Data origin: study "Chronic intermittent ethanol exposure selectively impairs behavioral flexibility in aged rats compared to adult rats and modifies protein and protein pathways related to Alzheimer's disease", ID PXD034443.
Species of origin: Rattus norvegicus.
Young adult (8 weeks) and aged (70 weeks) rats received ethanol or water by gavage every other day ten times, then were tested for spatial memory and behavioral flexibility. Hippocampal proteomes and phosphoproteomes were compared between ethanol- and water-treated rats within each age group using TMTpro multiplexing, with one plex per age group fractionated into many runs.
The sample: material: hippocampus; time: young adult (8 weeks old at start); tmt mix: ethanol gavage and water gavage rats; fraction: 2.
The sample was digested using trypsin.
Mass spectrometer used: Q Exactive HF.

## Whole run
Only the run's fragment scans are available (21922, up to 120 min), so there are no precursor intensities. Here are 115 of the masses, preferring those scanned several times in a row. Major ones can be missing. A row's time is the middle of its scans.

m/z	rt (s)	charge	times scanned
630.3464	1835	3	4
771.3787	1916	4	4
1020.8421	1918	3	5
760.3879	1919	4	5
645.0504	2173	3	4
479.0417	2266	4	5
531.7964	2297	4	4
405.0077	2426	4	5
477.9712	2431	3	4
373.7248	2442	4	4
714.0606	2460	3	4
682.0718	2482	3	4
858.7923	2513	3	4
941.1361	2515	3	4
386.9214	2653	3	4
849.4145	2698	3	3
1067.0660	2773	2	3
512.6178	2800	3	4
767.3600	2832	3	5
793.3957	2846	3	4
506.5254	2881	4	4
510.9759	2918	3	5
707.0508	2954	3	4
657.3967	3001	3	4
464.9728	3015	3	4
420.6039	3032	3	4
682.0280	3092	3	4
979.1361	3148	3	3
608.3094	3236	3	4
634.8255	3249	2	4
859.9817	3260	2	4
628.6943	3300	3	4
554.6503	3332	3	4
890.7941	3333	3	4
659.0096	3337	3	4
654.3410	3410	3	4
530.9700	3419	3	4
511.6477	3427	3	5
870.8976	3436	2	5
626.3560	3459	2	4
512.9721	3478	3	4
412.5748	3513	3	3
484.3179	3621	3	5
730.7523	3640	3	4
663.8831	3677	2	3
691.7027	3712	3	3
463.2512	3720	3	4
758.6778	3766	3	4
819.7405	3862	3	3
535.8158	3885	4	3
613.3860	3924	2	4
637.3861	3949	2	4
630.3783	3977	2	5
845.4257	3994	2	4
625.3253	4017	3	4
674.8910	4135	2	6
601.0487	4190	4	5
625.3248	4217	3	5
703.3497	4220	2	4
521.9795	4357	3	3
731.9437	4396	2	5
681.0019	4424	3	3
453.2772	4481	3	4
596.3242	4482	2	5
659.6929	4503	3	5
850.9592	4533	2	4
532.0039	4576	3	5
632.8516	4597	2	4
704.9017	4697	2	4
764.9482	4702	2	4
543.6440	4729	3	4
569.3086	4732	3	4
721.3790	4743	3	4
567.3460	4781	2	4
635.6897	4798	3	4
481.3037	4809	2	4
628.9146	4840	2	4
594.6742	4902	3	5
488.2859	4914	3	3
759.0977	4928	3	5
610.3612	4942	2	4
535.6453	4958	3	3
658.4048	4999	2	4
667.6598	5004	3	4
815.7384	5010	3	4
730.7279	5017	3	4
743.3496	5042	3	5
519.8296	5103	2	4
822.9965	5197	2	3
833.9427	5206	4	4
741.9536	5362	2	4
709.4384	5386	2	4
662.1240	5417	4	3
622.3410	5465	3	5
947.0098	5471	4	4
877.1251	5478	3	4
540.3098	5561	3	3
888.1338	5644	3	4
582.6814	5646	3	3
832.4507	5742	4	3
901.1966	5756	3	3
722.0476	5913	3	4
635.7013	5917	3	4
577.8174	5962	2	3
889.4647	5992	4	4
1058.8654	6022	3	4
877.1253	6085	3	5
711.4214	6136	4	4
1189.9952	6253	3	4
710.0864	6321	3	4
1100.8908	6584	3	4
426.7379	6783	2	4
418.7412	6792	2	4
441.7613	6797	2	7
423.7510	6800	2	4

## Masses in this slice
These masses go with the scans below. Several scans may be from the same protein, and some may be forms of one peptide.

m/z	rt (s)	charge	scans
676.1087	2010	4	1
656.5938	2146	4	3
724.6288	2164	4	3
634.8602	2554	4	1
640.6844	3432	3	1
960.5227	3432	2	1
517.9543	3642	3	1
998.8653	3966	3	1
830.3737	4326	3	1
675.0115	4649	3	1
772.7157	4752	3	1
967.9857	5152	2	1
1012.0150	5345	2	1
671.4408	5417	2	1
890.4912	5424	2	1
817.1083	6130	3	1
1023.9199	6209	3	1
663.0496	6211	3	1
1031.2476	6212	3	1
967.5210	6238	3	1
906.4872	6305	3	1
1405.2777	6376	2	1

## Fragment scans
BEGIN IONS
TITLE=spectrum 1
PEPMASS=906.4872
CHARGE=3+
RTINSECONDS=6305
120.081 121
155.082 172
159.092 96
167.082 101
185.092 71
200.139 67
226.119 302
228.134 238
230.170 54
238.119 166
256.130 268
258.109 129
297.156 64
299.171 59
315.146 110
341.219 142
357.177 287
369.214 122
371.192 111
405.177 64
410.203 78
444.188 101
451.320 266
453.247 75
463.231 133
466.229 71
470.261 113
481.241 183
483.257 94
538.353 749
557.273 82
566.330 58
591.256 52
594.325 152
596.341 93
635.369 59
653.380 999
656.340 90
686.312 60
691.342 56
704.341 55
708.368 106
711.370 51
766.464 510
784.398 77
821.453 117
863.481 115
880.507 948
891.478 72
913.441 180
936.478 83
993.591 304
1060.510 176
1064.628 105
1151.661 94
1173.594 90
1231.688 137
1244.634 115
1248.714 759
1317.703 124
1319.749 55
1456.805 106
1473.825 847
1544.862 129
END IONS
Peak labels:
451.320	y1 +K[+304.2071]
538.353	y2 +S
653.380	y3 +D
766.464	y4 +L
880.507	y5 +N
993.591	y6 +I
1064.628	y7 +A
1151.661	y8 +S
1248.714	y9 +P
1319.749	y10 +A
1473.825	y12 +PG
1544.862	y13 +A
228.134	b2 +VQ
357.177	b3 +E
470.261	b4 +I
656.340	b5 +W
784.398	b6 +Q
913.441	b7 +E
1060.510	b8 +F
1173.594	b9 +L
1244.634	b10 +A
635.369	y3-H2O
863.481	y5-NH3
1231.688	y9-NH3
1456.805	y12-NH3
200.139	a2
155.082	int. PG
167.082	int. PS-H2O
185.092	int. PS
226.119	int. APG
238.119	int. APS-H2O
256.130	int. APS
258.109	int. QE
297.156	int. APGA
299.171	int. AIN
315.146	int. WQ
341.219	int. INL
369.214	int. PSAI
371.192	int. QEI
405.177	int. QEF
410.203	int. PGAPS
444.188	int. WQE
481.241	int. PGAPSA
483.257	int. PSAIN
557.273	int. QEIW
591.256	int. WQEF
596.341	int. PSAINL
120.081	immonium F
159.092	immonium W
Putative peptide: VQEIWQEFLAPGAPSAINLDSK[+304.2071]
Posterior probability: 0.99
Protein: Regulator of G-protein signaling 7 (Rgs7, P49803)

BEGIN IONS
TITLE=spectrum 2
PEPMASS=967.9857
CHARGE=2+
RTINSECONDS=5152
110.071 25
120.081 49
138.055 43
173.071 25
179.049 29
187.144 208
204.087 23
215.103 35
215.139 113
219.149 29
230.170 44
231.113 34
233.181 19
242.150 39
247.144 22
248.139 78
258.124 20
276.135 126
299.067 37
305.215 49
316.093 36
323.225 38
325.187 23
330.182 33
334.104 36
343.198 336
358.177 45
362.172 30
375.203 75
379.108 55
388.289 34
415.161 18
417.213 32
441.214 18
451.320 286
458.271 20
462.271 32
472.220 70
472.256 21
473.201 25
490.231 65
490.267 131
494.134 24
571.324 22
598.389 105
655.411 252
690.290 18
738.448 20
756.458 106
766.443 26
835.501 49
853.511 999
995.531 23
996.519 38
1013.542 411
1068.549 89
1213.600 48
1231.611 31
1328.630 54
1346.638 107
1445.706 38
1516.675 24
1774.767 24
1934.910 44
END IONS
Peak labels: nothing assigned
Putative peptide: no confident match

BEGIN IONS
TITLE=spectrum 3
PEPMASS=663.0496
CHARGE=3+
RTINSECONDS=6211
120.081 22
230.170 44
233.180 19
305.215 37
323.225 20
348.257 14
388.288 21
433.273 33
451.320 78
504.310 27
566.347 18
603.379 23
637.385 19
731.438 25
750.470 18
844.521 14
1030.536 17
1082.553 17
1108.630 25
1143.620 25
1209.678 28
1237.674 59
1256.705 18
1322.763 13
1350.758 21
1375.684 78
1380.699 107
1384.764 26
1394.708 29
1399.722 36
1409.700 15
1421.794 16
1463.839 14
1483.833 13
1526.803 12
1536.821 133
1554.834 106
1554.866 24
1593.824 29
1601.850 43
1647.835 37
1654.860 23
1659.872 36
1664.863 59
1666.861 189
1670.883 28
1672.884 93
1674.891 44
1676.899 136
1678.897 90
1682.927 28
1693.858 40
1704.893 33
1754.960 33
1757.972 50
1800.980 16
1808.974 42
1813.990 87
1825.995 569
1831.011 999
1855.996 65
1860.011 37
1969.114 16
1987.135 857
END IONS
Peak labels:
451.320	y1 +K[+304.2071]
566.347	y2 +D
637.385	y3 +A
750.470	y4 +L
1030.536	y6 +EE[+21.9819]
1143.620	y7 +L
1256.705	y8 +I
1384.764	y9 +Q
1483.833	y10 +V
1554.866	y11 +A
433.273	b1 +[+304.2071]-Q
504.310	b2 +A
603.379	b3 +V
731.438	b4 +Q
844.521	b5 +I
1237.674	b8 +LEE[+21.9819]
1350.758	b9 +L
1421.794	b10 +A
1536.821	b11 +D
1209.678	a8
1322.763	a9
1987.135	precursor
305.215	cleaved tag
Putative peptide: [+304.2071]-QAVQILEELADK[+304.2071] with a sodium ion in place of a proton (+21.982 Da); the site is not settled
Posterior probability: 0.40
Protein: Endophilin-A2 (Sh3gl1, O35964), if the peptide is right

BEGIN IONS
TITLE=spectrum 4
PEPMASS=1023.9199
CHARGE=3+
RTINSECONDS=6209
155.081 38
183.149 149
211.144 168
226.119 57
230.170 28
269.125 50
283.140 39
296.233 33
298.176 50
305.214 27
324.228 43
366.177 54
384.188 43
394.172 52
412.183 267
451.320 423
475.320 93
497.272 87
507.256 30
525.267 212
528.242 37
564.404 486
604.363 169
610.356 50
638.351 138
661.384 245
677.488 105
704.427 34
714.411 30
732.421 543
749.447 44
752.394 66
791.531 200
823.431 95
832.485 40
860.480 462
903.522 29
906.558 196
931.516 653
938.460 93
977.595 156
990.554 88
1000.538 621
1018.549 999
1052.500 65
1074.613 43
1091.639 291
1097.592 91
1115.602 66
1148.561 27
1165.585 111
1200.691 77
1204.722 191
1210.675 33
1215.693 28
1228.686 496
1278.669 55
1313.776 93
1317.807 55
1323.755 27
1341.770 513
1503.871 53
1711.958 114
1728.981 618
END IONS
Peak labels:
451.320	y1 +K[+304.2071]
564.404	y2 +I
677.488	y3 +I
791.531	y4 +N
906.558	y5 +D
977.595	y6 +A
1091.639	y7 +N
1204.722	y8 +I
1317.807	y9 +I
1503.871	y11 +GE
1728.981	y14 +PGA
475.320	b2 +[+304.2071]-GI
604.363	b3 +E
661.384	b4 +G
732.421	b5 +A
860.480	b6 +Q
931.516	b7 +A
1018.549	b8 +S
1115.602	b9 +P
1228.686	b10 +L
1341.770	b11 +I
1074.613	y7-NH3
1711.958	y14-NH3
714.411	b5-H2O
1000.538	b8-H2O
1097.592	b9-H2O
1210.675	b10-H2O
1323.755	b11-H2O
704.427	a5
832.485	a6
903.522	a7
990.554	a8
1200.691	a10
1313.776	a11
155.081	int. PG
183.149	int. PL-CO
211.144	int. PL
226.119	int. PGA
283.140	int. PGAG
298.176	int. SPL
324.228	int. PLI
384.188	int. QASP
412.183	int. PGAGE
525.267	int. PGAGEI
305.214	cleaved tag
Putative peptide: [+304.2071]-GIEGAQASPLIPGAGEIINADNIIK[+304.2071]
Posterior probability: 0.99
Protein: ATP-binding cassette sub-family D member 3 (Abcd3, P16970)

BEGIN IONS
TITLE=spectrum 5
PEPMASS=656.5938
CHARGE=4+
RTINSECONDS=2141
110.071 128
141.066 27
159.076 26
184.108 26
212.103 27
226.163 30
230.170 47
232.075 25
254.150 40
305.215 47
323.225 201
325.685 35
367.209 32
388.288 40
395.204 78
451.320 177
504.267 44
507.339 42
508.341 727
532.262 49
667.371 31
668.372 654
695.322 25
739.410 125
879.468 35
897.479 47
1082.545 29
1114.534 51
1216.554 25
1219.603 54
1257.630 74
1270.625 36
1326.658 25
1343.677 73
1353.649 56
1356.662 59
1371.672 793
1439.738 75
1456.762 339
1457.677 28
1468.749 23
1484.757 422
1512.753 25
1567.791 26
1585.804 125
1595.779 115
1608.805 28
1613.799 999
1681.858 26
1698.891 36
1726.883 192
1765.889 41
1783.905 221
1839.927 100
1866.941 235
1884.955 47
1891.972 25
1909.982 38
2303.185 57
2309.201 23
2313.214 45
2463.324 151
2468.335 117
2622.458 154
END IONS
Peak labels:
451.320	y1 +K[+304.2071]
226.163	y1^2+
508.341	y2 +G
668.372	y3 +C[+57.0215]
739.410	y4 +A
897.479	y6 +GT
1257.630	b9
1371.672	b10 +N
1484.757	b11 +I
1613.799	b12 +E
1726.883	b13 +L
1783.905	b14 +G
1884.955	b15 +T
879.468	y6-H2O
1595.779	b12-H2O
1765.889	b14-H2O
1866.941	b15-H2O
1343.677	a10
1456.762	a11
1585.804	a12
1698.891	a13
141.066	int. GT-H2O
159.076	int. GT
232.075	int. AC[+57.0215]
110.071	immonium H
305.215	cleaved tag
Putative peptide: [+304.2071]-TGVHHYSGNNIELGTAC[+57.0215]GK[+304.2071]
Posterior probability: 0.99
Protein: Large ribosomal subunit protein eL30 (Rpl30, P62890)

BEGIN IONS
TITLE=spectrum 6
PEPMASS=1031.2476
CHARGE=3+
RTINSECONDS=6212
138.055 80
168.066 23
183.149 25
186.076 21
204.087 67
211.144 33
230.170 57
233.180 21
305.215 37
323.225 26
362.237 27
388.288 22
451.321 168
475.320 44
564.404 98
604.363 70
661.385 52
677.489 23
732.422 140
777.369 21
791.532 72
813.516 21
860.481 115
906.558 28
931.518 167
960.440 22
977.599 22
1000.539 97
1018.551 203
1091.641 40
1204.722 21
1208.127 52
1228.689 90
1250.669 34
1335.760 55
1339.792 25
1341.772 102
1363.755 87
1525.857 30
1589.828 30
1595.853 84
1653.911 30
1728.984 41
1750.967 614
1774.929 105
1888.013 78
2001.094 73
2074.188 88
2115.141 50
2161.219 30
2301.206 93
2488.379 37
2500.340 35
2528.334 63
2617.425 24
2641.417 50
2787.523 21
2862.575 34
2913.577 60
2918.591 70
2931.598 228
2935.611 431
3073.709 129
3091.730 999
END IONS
Compared with scan 4, this peptide measures about 21.98 Da heavier. Shared peaks include that scan's y1, y2, y3, y4, y5, y6, y7 and y8. Moved by the same mass: scan 4's y11 to 1525.857, y14 to 1750.967.
Peak labels:
451.321	y1 +K[+304.2071]
564.404	y2 +I
677.489	y3 +I
791.532	y4 +N
906.558	y5 +D
977.599	y6 +A
1091.641	y7 +N
1204.722	y8 +I
1525.857	y11 +GE[+21.9819]I
1653.911	y13 +GA
1750.967	y14 +P
2074.188	y17 +PLI
2161.219	y18 +S
2488.379	y22
2617.425	y23 +E
362.237	b1 +[+304.2071]-G
475.320	b2 +I
604.363	b3 +E
661.385	b4 +G
732.422	b5 +A
860.481	b6 +Q
931.518	b7 +A
1018.551	b8 +S
1228.689	b10 +PL
1341.772	b11 +I
1774.929	b16
1888.013	b17 +I
2001.094	b18 +I
2115.141	b19 +N
2301.206	b21 +AD
2528.334	b23 +NI
2641.417	b24 +I
1000.539	b8-H2O
2500.340	a23
3091.730	precursor
183.149	int. PL-CO
211.144	int. PL
305.215	cleaved tag
Putative peptide: [+304.2071]-GIEGAQASPLIPGAGEIINADNIIK[+304.2071] + a sodium ion in place of a proton (+21.982 Da) (site open)
Posterior probability: 0.90
Protein: ATP-binding cassette sub-family D member 3 (Abcd3, P16970)

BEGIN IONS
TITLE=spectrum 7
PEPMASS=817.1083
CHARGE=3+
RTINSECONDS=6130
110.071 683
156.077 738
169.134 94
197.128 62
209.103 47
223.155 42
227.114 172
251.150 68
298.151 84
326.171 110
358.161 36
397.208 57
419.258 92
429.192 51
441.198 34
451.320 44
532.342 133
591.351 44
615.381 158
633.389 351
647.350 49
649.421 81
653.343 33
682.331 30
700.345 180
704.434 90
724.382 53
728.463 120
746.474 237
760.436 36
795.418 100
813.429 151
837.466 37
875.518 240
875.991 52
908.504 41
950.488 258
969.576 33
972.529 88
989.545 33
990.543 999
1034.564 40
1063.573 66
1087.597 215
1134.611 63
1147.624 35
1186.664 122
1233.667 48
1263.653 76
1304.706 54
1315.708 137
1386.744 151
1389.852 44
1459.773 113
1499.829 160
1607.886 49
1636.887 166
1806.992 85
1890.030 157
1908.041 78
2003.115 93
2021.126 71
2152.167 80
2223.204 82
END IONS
Peak labels:
156.077	y1 +H
227.114	y2 +A
298.151	y3 +A
429.192	y4 +M
700.345	y7 +GTL
813.429	y8 +L
950.488	y9 +H
1063.573	y10 +L
1134.611	y11 +A
1263.653	y12 +E
1459.773	y14 +PV
419.258	b1 +[+304.2071]-N
532.342	b2 +L
633.389	b3 +T
746.474	b4 +I
875.518	b5 +E
990.543	b6 +D
1087.597	b7 +P
1186.664	b8 +V
1315.708	b9 +E
1386.744	b10 +A
1499.829	b11 +L
1636.887	b12 +H
1806.992	b14 +LG
1908.041	b15 +T
2021.126	b16 +L
2152.167	b17 +M
2223.204	b18 +A
1147.624	b19^2+ +A
209.103	y2-H2O
682.331	y7-H2O
795.418	y8-H2O
615.381	b3-H2O
728.463	b4-H2O
972.529	b6-H2O
1890.030	b15-H2O
2003.115	b16-H2O
169.134	int. PV-CO
197.128	int. PV
223.155	int. LH-CO
251.150	int. LH
326.171	int. PVE
358.161	int. IED
397.208	int. PVEA
441.198	int. EDPV
647.350	int. PVEALH
110.071	immonium H
Putative peptide: [+304.2071]-NLTIEDPVEALHLGTLMAAH
Posterior probability: 0.99
Protein: Regulator of G-protein signaling 7 (Rgs7, P49803)

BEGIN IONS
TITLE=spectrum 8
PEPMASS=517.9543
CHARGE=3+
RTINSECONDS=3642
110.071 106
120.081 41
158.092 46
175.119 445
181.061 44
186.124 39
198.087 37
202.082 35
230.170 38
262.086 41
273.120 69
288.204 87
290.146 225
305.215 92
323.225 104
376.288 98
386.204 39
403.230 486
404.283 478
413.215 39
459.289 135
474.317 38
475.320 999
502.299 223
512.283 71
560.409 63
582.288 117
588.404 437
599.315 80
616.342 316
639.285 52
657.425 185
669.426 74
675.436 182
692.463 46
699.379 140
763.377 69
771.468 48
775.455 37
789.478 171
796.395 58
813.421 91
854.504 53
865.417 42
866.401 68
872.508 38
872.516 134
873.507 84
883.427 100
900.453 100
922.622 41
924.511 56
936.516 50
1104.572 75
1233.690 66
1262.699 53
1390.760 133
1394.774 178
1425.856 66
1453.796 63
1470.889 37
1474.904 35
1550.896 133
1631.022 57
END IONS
Peak labels:
175.119	y1 +R
290.146	y2 +D
403.230	y3 +I
502.299	y4 +V
616.342	y5 +N
763.377	y6 +M[+15.9949]
404.283	b1 +[+304.2071]-V
475.320	b2 +A
588.404	b3 +L
675.436	b4 +S
789.478	b5 +N
936.516	b6 +M[+15.9949]
158.092	y1-NH3
273.120	y2-NH3
386.204	y3-NH3
599.315	y5-NH3
699.379	y6-CH4SO
813.421	y7-CH4SO
900.453	y8-CH4SO
657.425	b4-H2O
771.468	b5-H2O
872.516	b6-CH4SO
376.288	a1
560.409	a3
512.283	precursor-NH3^3+
202.082	int. SN
262.086	int. NM[+15.9949]
305.215	cleaved tag
Putative peptide: [+304.2071]-VALSNM[+15.9949]NVIDR
Posterior probability: 0.99
Protein: Aminopeptidase (Npepps, F1M9V7)

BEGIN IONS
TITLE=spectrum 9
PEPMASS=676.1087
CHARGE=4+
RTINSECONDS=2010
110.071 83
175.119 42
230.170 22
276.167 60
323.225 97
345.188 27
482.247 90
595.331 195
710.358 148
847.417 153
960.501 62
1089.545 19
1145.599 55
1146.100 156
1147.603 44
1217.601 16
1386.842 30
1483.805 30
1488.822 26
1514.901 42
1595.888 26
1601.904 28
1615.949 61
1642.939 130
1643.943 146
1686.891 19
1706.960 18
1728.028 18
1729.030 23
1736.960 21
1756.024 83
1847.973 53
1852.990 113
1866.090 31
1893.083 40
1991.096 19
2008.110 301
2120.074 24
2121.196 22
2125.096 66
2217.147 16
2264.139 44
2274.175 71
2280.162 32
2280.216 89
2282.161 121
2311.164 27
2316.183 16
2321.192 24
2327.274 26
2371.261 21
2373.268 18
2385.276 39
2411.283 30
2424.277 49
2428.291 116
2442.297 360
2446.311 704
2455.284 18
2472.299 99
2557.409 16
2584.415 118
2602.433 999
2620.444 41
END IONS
Peak labels: nothing assigned
Putative peptide: not identified

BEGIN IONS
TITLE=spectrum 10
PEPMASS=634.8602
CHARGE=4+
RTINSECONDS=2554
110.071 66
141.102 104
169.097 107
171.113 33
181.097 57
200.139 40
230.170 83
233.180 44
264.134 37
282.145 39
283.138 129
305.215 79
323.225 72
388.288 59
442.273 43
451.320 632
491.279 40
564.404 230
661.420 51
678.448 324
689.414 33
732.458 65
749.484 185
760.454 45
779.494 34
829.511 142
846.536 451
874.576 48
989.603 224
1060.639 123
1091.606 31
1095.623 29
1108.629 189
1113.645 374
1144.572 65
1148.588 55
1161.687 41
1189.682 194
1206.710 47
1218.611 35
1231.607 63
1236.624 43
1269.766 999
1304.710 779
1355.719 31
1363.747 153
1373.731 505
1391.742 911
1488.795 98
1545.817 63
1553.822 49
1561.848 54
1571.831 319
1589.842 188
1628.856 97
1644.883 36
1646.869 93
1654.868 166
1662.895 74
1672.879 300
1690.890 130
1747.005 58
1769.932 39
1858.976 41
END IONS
Peak labels:
451.320	y1 +K[+304.2071]
564.404	y2 +L
678.448	y3 +N
749.484	y4 +A
846.536	y5 +P
442.273	b1 +[+304.2071]-H
874.576	b2 +K[+304.2071]
989.603	b3 +D
1060.639	b4 +A
1189.682	b5 +E
1304.710	b6 +N[+0.9840]
1391.742	b7 +S
1488.795	b8 +P
1589.842	b9 +T
1690.890	b10 +T
1858.976	b12 +PA
661.420	y3-NH3
732.458	y4-NH3
829.511	y5-NH3
1373.731	b7-H2O
1571.831	b9-H2O
1672.879	b10-H2O
1769.932	b11-H2O
1161.687	a5
1363.747	a7
1561.848	a9
1662.895	a10
141.102	int. PA-CO
169.097	int. PA
283.138	int. PAN
110.071	immonium H
305.215	cleaved tag
Putative peptide: [+304.2071]-HK[+304.2071]DAEN[+0.9840]SPTTPANLK[+304.2071]
Posterior probability: 0.99
Protein: a variant or close relative of Breast carcinoma-amplified sequence 1 homolog (Bcas1, Q3ZB98)

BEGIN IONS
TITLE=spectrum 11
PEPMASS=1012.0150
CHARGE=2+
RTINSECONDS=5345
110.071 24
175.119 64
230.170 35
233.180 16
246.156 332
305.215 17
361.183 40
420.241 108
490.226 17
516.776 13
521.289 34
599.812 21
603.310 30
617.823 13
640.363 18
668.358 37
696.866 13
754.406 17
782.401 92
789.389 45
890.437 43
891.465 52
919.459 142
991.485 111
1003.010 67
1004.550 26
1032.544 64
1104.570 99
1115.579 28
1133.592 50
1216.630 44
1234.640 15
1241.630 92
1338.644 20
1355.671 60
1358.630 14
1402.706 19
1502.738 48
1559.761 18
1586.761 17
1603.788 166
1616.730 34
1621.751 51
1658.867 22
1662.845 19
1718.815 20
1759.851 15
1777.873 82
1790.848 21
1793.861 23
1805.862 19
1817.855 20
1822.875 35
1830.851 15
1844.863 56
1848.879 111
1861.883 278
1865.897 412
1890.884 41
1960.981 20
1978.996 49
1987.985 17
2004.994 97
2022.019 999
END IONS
Peak labels:
175.119	y1 +R
246.156	y2 +A
361.183	y3 +D
490.226	y4 +E
603.310	y5 +L
789.389	y6 +W
890.437	y7 +T
991.485	y8 +T
1104.570	y9 +L
1241.630	y10 +H
1355.671	y11 +N
1502.738	y12 +F
1603.788	y13 +T
420.241	b1 +[+304.2071]-D
521.289	b2 +T
668.358	b3 +F
782.401	b4 +N
919.459	b5 +H
1032.544	b6 +L
1133.592	b7 +T
1234.640	b8 +T
617.823	b8^2+
1662.845	b11 +WLE
1777.873	b12 +D
1338.644	y11-NH3
1586.761	y13-NH3
1115.579	b7-H2O
1216.630	b8-H2O
1402.706	b9-H2O
1759.851	b12-H2O
640.363	a3
754.406	a4
891.465	a5
1004.550	a6
1003.010	precursor-H2O^2+
110.071	immonium H
305.215	cleaved tag
Putative peptide: [+304.2071]-DTFNHLTTWLEDAR
Posterior probability: 0.99
Protein: Ras-related protein Rab-2A (Rab2a, P05712)

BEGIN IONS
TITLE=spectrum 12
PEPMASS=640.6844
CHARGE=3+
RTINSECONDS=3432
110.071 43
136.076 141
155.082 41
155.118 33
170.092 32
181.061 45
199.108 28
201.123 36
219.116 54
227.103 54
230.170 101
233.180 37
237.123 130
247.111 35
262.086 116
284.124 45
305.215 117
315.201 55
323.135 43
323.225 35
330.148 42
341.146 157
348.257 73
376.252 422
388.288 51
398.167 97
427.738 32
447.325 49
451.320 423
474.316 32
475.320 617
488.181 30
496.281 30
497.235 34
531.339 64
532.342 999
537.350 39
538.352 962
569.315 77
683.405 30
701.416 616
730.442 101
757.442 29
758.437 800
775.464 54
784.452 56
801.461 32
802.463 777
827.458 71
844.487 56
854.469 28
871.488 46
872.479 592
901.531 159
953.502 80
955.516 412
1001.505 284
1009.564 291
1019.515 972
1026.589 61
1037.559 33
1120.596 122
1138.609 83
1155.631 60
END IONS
Peak labels:
451.320	y1 +K[+304.2071]
538.352	y2 +S
701.416	y3 +Y
802.463	y4 +T
901.531	y5 +V
376.252	b1 +[+304.2071]-A
475.320	b2 +V
532.342	b3 +G
758.437	b5 +PE
872.479	b6 +N
1019.515	b7 +M[+15.9949]
683.405	y3-H2O
784.452	y4-H2O
854.469	b6-H2O
955.516	b7-CH4SO
1001.505	b7-H2O
1155.631	b9-CH4SO
348.257	a1
447.325	a2
730.442	a5
844.487	a6
155.082	int. GP
199.108	int. PE-CO
201.123	int. VT
219.116	int. M[+15.9949]V-CO
227.103	int. PE
247.111	int. M[+15.9949]V
262.086	int. NM[+15.9949]
284.124	int. GPE
323.135	int. PEN-H2O
341.146	int. PEN
398.167	int. GPEN
488.181	int. PENM[+15.9949]
136.076	immonium Y
305.215	cleaved tag
Putative peptide: [+304.2071]-AVGPENM[+15.9949]VTYSK[+304.2071]
Posterior probability: 0.99
Protein: Cd200 molecule (Cd200, A0A1W2Q5Z8)

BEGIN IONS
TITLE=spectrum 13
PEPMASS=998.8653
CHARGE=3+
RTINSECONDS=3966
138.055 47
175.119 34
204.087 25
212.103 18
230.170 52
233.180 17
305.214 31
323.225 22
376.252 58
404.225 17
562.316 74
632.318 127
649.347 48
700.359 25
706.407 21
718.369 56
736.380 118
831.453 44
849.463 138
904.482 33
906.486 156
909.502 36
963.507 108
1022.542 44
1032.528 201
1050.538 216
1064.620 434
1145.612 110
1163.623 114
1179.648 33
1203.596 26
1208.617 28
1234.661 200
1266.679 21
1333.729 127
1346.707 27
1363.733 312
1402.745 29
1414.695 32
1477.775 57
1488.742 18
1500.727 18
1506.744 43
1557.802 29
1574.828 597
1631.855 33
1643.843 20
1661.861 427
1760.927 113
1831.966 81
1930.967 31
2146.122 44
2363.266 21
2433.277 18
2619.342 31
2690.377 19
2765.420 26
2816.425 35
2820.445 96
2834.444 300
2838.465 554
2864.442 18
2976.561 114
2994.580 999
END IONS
Peak labels:
175.119	y1 +R
404.225	y3 +TQ
632.318	y5 +PM
1064.620	y6 +K[+304.2071]
1179.648	y7 +D
1266.679	y8 +S
1363.733	y9 +P
1477.775	y10 +N
1574.828	y11 +P
1661.861	y12 +S
1760.927	y13 +V
1831.966	y14 +A
2146.122	y18
2433.277	y21 +SSL
2619.342	y23 +GE
376.252	b1 +[+304.2071]-A
562.316	b3 +GE
649.347	b4 +S
736.380	b5 +S
849.463	b6 +L
906.486	b7 +G
963.507	b8 +G
1050.538	b9 +S
1163.623	b10 +L
1234.661	b11 +A
1333.729	b12 +V
1631.855	b15 +SPN
1930.967	b18 +PSD
2363.266	b19 +K[+304.2071]
1346.707	b22^2+ +PMT
2820.445	b23 +Q
1557.802	y11-NH3
1643.843	y12-H2O
1208.617	y21-NH3^2+
718.369	b5-H2O
831.453	b6-H2O
1032.528	b9-H2O
1145.612	b10-H2O
1402.745	b13-H2O
1022.542	a9
2994.580	precursor
212.103	int. PN
305.214	cleaved tag
Putative peptide: [+304.2071]-AGESSLGGSLAVSPNPSDK[+304.2071]PMTQR
Posterior probability: 0.99
Protein: Membrane protein FAM174A (Fam174a, Q5FVQ7)

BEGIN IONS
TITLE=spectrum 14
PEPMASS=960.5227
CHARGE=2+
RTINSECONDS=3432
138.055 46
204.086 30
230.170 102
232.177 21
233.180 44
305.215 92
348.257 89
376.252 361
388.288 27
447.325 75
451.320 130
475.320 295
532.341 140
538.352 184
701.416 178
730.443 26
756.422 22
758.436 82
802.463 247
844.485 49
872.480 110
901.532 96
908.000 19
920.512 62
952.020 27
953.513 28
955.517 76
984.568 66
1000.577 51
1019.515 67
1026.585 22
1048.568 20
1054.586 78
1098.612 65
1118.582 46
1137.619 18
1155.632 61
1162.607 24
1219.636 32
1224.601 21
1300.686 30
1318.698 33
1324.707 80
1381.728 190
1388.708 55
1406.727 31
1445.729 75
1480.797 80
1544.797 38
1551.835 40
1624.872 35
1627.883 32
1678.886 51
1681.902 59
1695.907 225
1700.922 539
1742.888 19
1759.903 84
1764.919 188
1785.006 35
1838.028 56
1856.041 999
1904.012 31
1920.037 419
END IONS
Same neutral mass as scan 12, at another charge and at about the same time. Recurring here: that scan's b5, b6, b7, y1, y2, y3, y4 and y5.
Peak labels:
451.320	y1 +K[+304.2071]
538.352	y2 +S
701.416	y3 +Y
802.463	y4 +T
901.532	y5 +V
1048.568	y6 +M[+15.9949]
1162.607	y7 +N
1388.708	y9 +PE
1445.729	y10 +G
1544.797	y11 +V
376.252	b1 +[+304.2071]-A
475.320	b2 +V
532.341	b3 +G
758.436	b5 +PE
872.480	b6 +N
1019.515	b7 +M[+15.9949]
1118.582	b8 +V
1219.636	b9 +T
984.568	y6-CH4SO
1098.612	y7-CH4SO
1324.707	y9-CH4SO
1381.728	y10-CH4SO
1480.797	y11-CH4SO
955.517	b7-CH4SO
1054.586	b8-CH4SO
1155.632	b9-CH4SO
1318.698	b10-CH4SO
348.257	a1
447.325	a2
730.443	a5
844.485	a6
1920.037	precursor
305.215	cleaved tag
Putative peptide: [+304.2071]-AVGPENM[+15.9949]VTYSK[+304.2071]
Posterior probability: 0.99
Protein: Cd200 molecule (Cd200, A0A1W2Q5Z8)

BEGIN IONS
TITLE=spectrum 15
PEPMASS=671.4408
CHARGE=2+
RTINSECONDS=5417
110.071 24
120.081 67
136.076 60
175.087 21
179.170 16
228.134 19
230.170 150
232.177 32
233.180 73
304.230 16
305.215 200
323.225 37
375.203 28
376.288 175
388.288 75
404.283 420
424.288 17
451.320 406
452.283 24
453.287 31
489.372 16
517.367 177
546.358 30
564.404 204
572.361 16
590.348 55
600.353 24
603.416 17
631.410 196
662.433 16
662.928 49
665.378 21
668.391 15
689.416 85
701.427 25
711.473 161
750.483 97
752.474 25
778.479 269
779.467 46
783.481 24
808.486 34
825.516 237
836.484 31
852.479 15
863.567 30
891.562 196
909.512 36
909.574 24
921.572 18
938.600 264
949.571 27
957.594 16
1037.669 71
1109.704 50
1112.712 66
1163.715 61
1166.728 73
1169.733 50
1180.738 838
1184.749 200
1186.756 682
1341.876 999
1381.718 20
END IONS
Peak labels: nothing assigned
Putative peptide: unassigned

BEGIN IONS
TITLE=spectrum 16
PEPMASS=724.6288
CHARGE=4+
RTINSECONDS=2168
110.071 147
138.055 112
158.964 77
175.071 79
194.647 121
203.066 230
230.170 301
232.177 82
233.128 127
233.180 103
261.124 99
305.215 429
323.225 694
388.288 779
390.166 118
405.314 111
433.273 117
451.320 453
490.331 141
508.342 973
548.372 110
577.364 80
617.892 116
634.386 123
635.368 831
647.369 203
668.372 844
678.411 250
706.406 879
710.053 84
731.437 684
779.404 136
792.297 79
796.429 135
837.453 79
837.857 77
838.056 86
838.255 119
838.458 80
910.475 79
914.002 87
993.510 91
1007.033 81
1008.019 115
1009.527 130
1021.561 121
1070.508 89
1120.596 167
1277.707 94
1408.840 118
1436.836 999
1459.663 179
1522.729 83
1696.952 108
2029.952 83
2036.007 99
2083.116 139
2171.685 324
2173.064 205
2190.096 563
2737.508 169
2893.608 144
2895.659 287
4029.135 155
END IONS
Peak labels:
451.320	y1 +K[+304.2071]
508.342	y2 +G
668.372	y3 +C[+57.0215]
796.429	y4 +Q
910.475	y5 +N
1070.508	y6 +C[+57.0215]
1459.663	y9 +PYE
2036.007	y12 +SGK[+304.2071]
2190.096	y14 +PG
203.066	b2 +SD
635.368	b3 +K[+304.2071]
706.406	b4 +A
1436.836	b9
1696.952	b11 +PY
993.510	b13^2+ +EC[+57.0215]
490.331	y2-H2O
779.404	y4-NH3
2173.064	y14-NH3
175.071	a2
678.411	a4
1408.840	a9
233.128	int. PY-CO
261.124	int. PY
390.166	int. PYE
577.364	int. SGK[+304.2071]
634.386	int. GSGK[+304.2071]
731.437	int. PGSGK[+304.2071]
792.297	int. PYEC[+57.0215]NQ
305.215	cleaved tag
Putative peptide: SDK[+304.2071]APGSGK[+304.2071]PYEC[+57.0215]NQC[+57.0215]GK[+304.2071]
Posterior probability: 0.99
Protein: Zinc finger protein 37 (Zfp37, O88553)

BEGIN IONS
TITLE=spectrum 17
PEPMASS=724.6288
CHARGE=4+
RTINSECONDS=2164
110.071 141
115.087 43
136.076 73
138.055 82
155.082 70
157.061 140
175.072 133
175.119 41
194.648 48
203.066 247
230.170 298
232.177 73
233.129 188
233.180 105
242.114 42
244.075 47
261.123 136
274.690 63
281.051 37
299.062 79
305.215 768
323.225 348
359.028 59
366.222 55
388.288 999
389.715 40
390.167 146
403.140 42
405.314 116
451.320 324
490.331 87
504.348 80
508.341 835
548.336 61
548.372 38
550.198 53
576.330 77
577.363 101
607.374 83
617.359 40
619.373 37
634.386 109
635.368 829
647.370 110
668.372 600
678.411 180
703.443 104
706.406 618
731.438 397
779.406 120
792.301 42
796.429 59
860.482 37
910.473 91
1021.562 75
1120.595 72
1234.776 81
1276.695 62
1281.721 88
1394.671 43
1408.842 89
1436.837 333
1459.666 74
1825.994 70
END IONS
Same precursor as scan 16 and at about the same time. The peaks in common include that scan's b4, b9, y1, y2, y3, y4, y5 and y9.
Peak labels:
451.320	y1 +K[+304.2071]
508.341	y2 +G
668.372	y3 +C[+57.0215]
796.429	y4 +Q
910.473	y5 +N
1459.666	y9
203.066	b2 +SD
635.368	b3 +K[+304.2071]
706.406	b4 +A
860.482	b6 +PG
1436.837	b9 +SGK[+304.2071]
1825.994	b12 +PYE
490.331	y2-H2O
779.406	y4-NH3
617.359	b3-H2O
175.072	a2
607.374	a3
678.411	a4
1408.842	a9
155.082	int. PG
233.129	int. PY-CO
242.114	int. PGS
261.123	int. PY
390.167	int. PYE
403.140	int. C[+57.0215]NQ
504.348	int. K[+304.2071]A
548.336	int. DK[+304.2071]
550.198	int. PYEC[+57.0215]
577.363	int. SGK[+304.2071]
619.373	int. DK[+304.2071]A
634.386	int. GSGK[+304.2071]
731.438	int. PGSGK[+304.2071]
792.301	int. PYEC[+57.0215]NQ
136.076	immonium Y
305.215	cleaved tag
Putative peptide: SDK[+304.2071]APGSGK[+304.2071]PYEC[+57.0215]NQC[+57.0215]GK[+304.2071]
Posterior probability: 0.99
Protein: Zinc finger protein 37 (Zfp37, O88553)

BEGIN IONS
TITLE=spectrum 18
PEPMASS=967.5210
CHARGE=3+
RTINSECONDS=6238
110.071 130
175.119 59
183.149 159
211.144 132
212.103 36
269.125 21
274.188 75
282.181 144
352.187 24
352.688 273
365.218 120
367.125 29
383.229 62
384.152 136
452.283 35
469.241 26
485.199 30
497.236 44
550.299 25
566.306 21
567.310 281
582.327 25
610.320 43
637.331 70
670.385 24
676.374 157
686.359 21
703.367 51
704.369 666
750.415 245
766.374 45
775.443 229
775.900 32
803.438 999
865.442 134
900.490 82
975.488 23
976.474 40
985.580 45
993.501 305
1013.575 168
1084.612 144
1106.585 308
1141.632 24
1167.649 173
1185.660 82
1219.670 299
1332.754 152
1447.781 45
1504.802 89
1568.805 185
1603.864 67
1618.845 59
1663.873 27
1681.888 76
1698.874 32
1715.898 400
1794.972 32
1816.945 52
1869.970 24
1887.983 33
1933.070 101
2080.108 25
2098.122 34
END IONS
Peak labels:
175.119	y1 +R
274.188	y2 +V
550.299	y4 +FE
637.331	y5 +S
750.415	y6 +L
865.442	y7 +D
993.501	y8 +Q
1106.585	y9 +I
1219.670	y10 +L
1332.754	y11 +I
1447.781	y12 +D
1504.802	y13 +G
1618.845	y14 +N
1715.898	y15 +P
1816.945	y16 +T
1887.983	y17 +A
2098.122	y19 +PL
452.283	b1 +[+304.2071]-F
567.310	b2 +D
704.369	b3 +H
352.688	b3^2+
803.438	b4 +V
900.490	b5 +P
1013.575	b6 +L
1084.612	b7 +A
1185.660	b8 +T
1568.805	b12
1681.888	b13 +I
1794.972	b14 +L
975.488	y8-H2O
976.474	y8-NH3
1698.874	y15-NH3
1869.970	y17-H2O
2080.108	y19-H2O
686.359	b3-H2O
775.900	b12-H2O^2+
1663.873	b13-H2O
676.374	a3
775.443	a4
985.580	a6
183.149	int. PL-CO
211.144	int. PL
212.103	int. PN
269.125	int. PNG
282.181	int. PLA
383.229	int. PLAT
384.152	int. PNGD
497.236	int. PNGDI
610.320	int. PNGDIL
110.071	immonium H
Putative peptide: [+304.2071]-FDHVPLATPNGDILIQDLSFEVR
Posterior probability: 0.99
Protein: ATP-binding cassette sub-family D member 3 (Abcd3, P16970)

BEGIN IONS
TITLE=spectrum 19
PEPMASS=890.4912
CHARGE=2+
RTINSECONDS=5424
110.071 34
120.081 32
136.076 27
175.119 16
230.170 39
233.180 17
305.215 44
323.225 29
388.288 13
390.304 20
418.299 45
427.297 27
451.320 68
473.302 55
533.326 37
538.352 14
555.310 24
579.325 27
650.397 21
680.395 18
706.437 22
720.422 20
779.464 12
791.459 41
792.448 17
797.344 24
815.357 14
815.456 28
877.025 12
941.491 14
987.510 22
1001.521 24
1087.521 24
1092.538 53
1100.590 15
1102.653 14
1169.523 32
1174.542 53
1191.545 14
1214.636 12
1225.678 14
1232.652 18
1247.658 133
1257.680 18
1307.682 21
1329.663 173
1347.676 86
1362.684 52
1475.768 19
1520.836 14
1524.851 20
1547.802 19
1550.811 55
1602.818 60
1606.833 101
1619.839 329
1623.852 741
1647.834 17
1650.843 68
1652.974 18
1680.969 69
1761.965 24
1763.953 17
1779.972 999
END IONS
Peak labels:
451.320	y1 +K[+304.2071]
1001.521	y6
1247.658	y8 +FV
1362.684	y9 +D
418.299	b1 +[+304.2071]-I
533.326	b2 +D
680.395	b3 +F
779.464	b4 +V
987.510	b6 +GE[+21.9819]
1100.590	b7 +L
1214.636	b8 +N
1329.663	b9 +D
390.304	a1
1779.972	precursor
120.081	immonium F
305.215	cleaved tag
Putative peptide: [+304.2071]-IDFVGELNDK[+304.2071] and a sodium ion in place of a proton (+21.982 Da), position not fixed by the fragments
Posterior probability: 0.90
Protein: Aminopeptidase (Npepps, F1M9V7)

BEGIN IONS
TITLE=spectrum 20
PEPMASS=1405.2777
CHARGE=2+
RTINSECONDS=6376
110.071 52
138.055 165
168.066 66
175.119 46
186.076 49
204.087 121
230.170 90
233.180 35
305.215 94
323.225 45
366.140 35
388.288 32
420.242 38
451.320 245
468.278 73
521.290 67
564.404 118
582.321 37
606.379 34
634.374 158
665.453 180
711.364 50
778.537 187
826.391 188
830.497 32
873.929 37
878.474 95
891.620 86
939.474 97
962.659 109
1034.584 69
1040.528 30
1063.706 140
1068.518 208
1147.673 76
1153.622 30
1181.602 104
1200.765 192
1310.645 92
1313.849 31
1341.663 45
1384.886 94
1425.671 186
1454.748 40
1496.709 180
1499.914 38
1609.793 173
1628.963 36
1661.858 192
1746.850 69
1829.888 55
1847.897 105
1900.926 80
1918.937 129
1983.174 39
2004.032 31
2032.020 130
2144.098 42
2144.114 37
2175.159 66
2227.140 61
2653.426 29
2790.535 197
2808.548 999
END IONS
Peak labels:
451.320	y1 +K[+304.2071]
564.404	y2 +L
665.453	y3 +T
778.537	y4 +L
891.620	y5 +I
962.659	y6 +A
1063.706	y7 +T
1200.765	y8 +H
1313.849	y9 +I
1384.886	y10 +A
1499.914	y11 +D
1628.963	y12 +E
468.278	b1 +[+304.2071]-Y
582.321	b2 +N
711.364	b3 +E
826.391	b4 +D
939.474	b5 +L
1068.518	b6 +E
1181.602	b7 +L
1310.645	b8 +E
1425.671	b9 +D
1496.709	b10 +A
1609.793	b11 +I
1746.850	b12 +H
873.929	b12^2+
1847.897	b13 +T
1918.937	b14 +A
2032.020	b15 +I
1829.888	b13-H2O
1900.926	b14-H2O
1040.528	a6
2004.032	a15
110.071	immonium H
305.215	cleaved tag
Putative peptide: [+304.2071]-YNEDLELEDAIHTAILTLK[+304.2071]
Posterior probability: 0.99
Protein: Proteasome subunit alpha type-2 (Psma2, P17220)

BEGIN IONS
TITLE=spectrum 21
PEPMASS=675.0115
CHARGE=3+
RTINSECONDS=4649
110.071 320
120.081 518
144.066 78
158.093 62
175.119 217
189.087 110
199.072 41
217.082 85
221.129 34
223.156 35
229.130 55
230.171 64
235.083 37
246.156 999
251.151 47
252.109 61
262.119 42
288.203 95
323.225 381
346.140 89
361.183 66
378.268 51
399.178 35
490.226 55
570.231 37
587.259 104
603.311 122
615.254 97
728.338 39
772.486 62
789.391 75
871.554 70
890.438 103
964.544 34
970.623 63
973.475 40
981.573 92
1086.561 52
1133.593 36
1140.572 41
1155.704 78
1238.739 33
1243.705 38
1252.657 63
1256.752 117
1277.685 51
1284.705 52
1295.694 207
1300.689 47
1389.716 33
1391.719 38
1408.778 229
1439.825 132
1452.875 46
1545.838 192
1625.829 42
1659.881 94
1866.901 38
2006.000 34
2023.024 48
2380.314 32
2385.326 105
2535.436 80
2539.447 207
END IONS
The same neutral mass as scan 11, at another charge, but 12 min earlier. Shared peaks include that scan's b7, y1, y2, y3, y4, y5, y6 and y7.
Peak labels:
175.119	y1 +R
246.156	y2 +A
361.183	y3 +D
490.226	y4 +E
603.311	y5 +L
789.391	y6 +W
890.438	y7 +T
1133.593	b7
158.093	y1-NH3
229.130	y2-NH3
973.475	y8-H2O
1086.561	y9-H2O
2023.024	precursor
223.156	int. HL-CO
251.151	int. HL
252.109	int. NH
262.119	int. FN
399.178	int. FNH
110.071	immonium H
120.081	immonium F
Putative peptide: [+304.2071]-DTFNHLTTWLEDAR
Posterior probability: 0.99
Protein: Ras-related protein Rab-2A (Rab2a, P05712)

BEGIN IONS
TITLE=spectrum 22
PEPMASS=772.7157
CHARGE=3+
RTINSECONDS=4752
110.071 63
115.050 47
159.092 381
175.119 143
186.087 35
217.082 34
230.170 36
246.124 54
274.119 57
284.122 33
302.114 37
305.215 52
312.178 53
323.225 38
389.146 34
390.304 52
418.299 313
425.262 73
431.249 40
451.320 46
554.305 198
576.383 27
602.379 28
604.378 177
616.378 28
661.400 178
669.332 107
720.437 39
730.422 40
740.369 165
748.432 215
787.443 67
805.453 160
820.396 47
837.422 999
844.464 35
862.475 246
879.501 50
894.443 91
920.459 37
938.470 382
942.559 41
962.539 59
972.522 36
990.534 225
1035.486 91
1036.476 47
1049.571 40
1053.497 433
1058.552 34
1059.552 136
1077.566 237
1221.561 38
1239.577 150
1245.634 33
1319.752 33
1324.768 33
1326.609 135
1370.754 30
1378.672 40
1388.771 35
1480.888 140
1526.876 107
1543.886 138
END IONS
Peak labels:
175.119	y1 +R
312.178	y2 +H
425.262	y3 +L
554.305	y4 +E
669.332	y5 +D
740.369	y6 +A
837.422	y7 +P
938.470	y8 +T
1053.497	y9 +D
1239.577	y10 +W
1326.609	y11 +S
418.299	b1 +[+304.2071]-L
604.378	b2 +W
661.400	b3 +G
748.432	b4 +S
805.453	b5 +G
862.475	b6 +G
990.534	b7 +Q
1077.566	b8 +S
1378.672	b10 +WD
820.396	y7-NH3
920.459	y8-H2O
1035.486	y9-H2O
1036.476	y9-NH3
1221.561	y10-H2O
730.422	b4-H2O
787.443	b5-H2O
844.464	b6-H2O
972.522	b7-H2O
1059.552	b8-H2O
1245.634	b9-H2O
390.304	a1
576.383	a2
720.437	a4
962.539	a7
1049.571	a8
115.050	int. GG
186.087	int. GQ
217.082	int. DT
246.124	int. SW-CO
274.119	int. SW
284.122	int. PAD
302.114	int. WD
389.146	int. SWD
110.071	immonium H
159.092	immonium W
305.215	cleaved tag
Putative peptide: [+304.2071]-LWGSGGQSWDTPADELHR
Posterior probability: 0.99
Protein: Spermatogenesis associated 2-like (Spata2L, A0ABK0M6R4)

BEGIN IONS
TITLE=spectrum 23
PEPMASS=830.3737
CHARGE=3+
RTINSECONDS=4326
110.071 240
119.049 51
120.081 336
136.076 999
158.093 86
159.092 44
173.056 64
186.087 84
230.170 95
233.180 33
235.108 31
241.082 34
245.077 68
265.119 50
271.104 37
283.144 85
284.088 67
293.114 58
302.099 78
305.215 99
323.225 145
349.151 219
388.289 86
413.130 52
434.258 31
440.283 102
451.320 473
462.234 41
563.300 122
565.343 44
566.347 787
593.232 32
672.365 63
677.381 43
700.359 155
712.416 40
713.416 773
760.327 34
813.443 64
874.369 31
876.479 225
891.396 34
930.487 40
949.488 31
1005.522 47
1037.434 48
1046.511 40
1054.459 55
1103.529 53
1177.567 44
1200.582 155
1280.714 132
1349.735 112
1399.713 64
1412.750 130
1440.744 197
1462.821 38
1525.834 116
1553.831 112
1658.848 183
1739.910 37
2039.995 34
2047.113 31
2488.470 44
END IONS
Peak labels:
451.320	y1 +K[+304.2071]
566.347	y2 +D
713.416	y3 +F
876.479	y4 +Y
1005.522	y5 +E
1177.567	y7 +GD
186.087	b2 +NA
349.151	b3 +Y
462.234	b4 +L
891.396	b8
1054.459	b9 +Y
1103.529	y6-NH3
760.327	b7-NH3
874.369	b8-NH3
1037.434	b9-NH3
158.093	a2
173.056	int. GD
235.108	int. AY
245.077	int. DE
265.119	int. YE-CO
284.088	int. EGD-H2O
293.114	int. YE
302.099	int. EGD
120.081	immonium F
136.076	immonium Y
305.215	cleaved tag
Putative peptide: NAYLNNSNYEEGDEYFDK[+304.2071]
Posterior probability: 0.99
Protein: RCG27287, isoform CRA_a (Slc12a6, A6HP46)

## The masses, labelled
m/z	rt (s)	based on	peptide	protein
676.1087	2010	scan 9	unassigned	-
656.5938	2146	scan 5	[+304.2071]-TGVHHYSGNNIELGTAC[+57.0215]GK[+304.2071]	Rpl30
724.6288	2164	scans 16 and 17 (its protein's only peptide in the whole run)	SDK[+304.2071]APGSGK[+304.2071]PYEC[+57.0215]NQC[+57.0215]GK[+304.2071]	Zfp37 (rests on one peptide)
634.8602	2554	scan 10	[+304.2071]-HK[+304.2071]DAEN[+0.9840]SPTTPANLK[+304.2071]	a variant or close relative of Bcas1
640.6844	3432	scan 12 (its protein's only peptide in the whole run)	[+304.2071]-AVGPENM[+15.9949]VTYSK[+304.2071]	Cd200 (rests on one peptide)
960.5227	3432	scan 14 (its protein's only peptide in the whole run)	[+304.2071]-AVGPENM[+15.9949]VTYSK[+304.2071]	Cd200 (rests on one peptide)
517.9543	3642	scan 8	[+304.2071]-VALSNM[+15.9949]NVIDR	Npepps
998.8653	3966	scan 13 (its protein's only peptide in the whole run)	[+304.2071]-AGESSLGGSLAVSPNPSDK[+304.2071]PMTQR	Fam174a (rests on one peptide)
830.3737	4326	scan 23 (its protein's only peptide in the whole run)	NAYLNNSNYEEGDEYFDK[+304.2071]	Slc12a6 (rests on one peptide)
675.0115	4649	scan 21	[+304.2071]-DTFNHLTTWLEDAR	Rab2a
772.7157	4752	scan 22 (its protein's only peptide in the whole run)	[+304.2071]-LWGSGGQSWDTPADELHR	Spata2L (rests on one peptide)
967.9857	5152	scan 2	unassigned	-
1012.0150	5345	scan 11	[+304.2071]-DTFNHLTTWLEDAR	Rab2a
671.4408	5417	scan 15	unassigned	-
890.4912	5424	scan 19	[+304.2071]-IDFVGELNDK[+304.2071] and a sodium ion in place of a proton (+21.982 Da), position not fixed by the fragments	Npepps
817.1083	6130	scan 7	[+304.2071]-NLTIEDPVEALHLGTLMAAH	Rgs7
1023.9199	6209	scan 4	[+304.2071]-GIEGAQASPLIPGAGEIINADNIIK[+304.2071]	Abcd3
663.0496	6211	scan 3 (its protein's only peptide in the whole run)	[+304.2071]-QAVQILEELADK[+304.2071] with a sodium ion in place of a proton (+21.982 Da); the site is not settled (only a guess)	Sh3gl1, if the peptide is right (rests on one peptide)
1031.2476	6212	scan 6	[+304.2071]-GIEGAQASPLIPGAGEIINADNIIK[+304.2071] + a sodium ion in place of a proton (+21.982 Da) (site open)	Abcd3
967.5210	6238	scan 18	[+304.2071]-FDHVPLATPNGDILIQDLSFEVR	Abcd3
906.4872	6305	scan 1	VQEIWQEFLAPGAPSAINLDSK[+304.2071]	Rgs7
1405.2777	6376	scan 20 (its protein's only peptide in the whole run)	[+304.2071]-YNEDLELEDAIHTAILTLK[+304.2071]	Psma2 (rests on one peptide)

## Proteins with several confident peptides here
- Scans 1 and 7: 2 peptides of Regulator of G-protein signaling 7 (Rgs7, P49803). These scans cover residues 69-88 and 381-402 of its 477 residues.
- Scans 4, 6 and 18: 2 peptides of ATP-binding cassette sub-family D member 3 (Abcd3, P16970). These scans cover residues 417-464 of its 659 residues.
- Scans 8 and 19: 2 peptides of Aminopeptidase (Npepps, F1M9V7). These scans cover residues 147-156 and 212-222 of its 920 residues.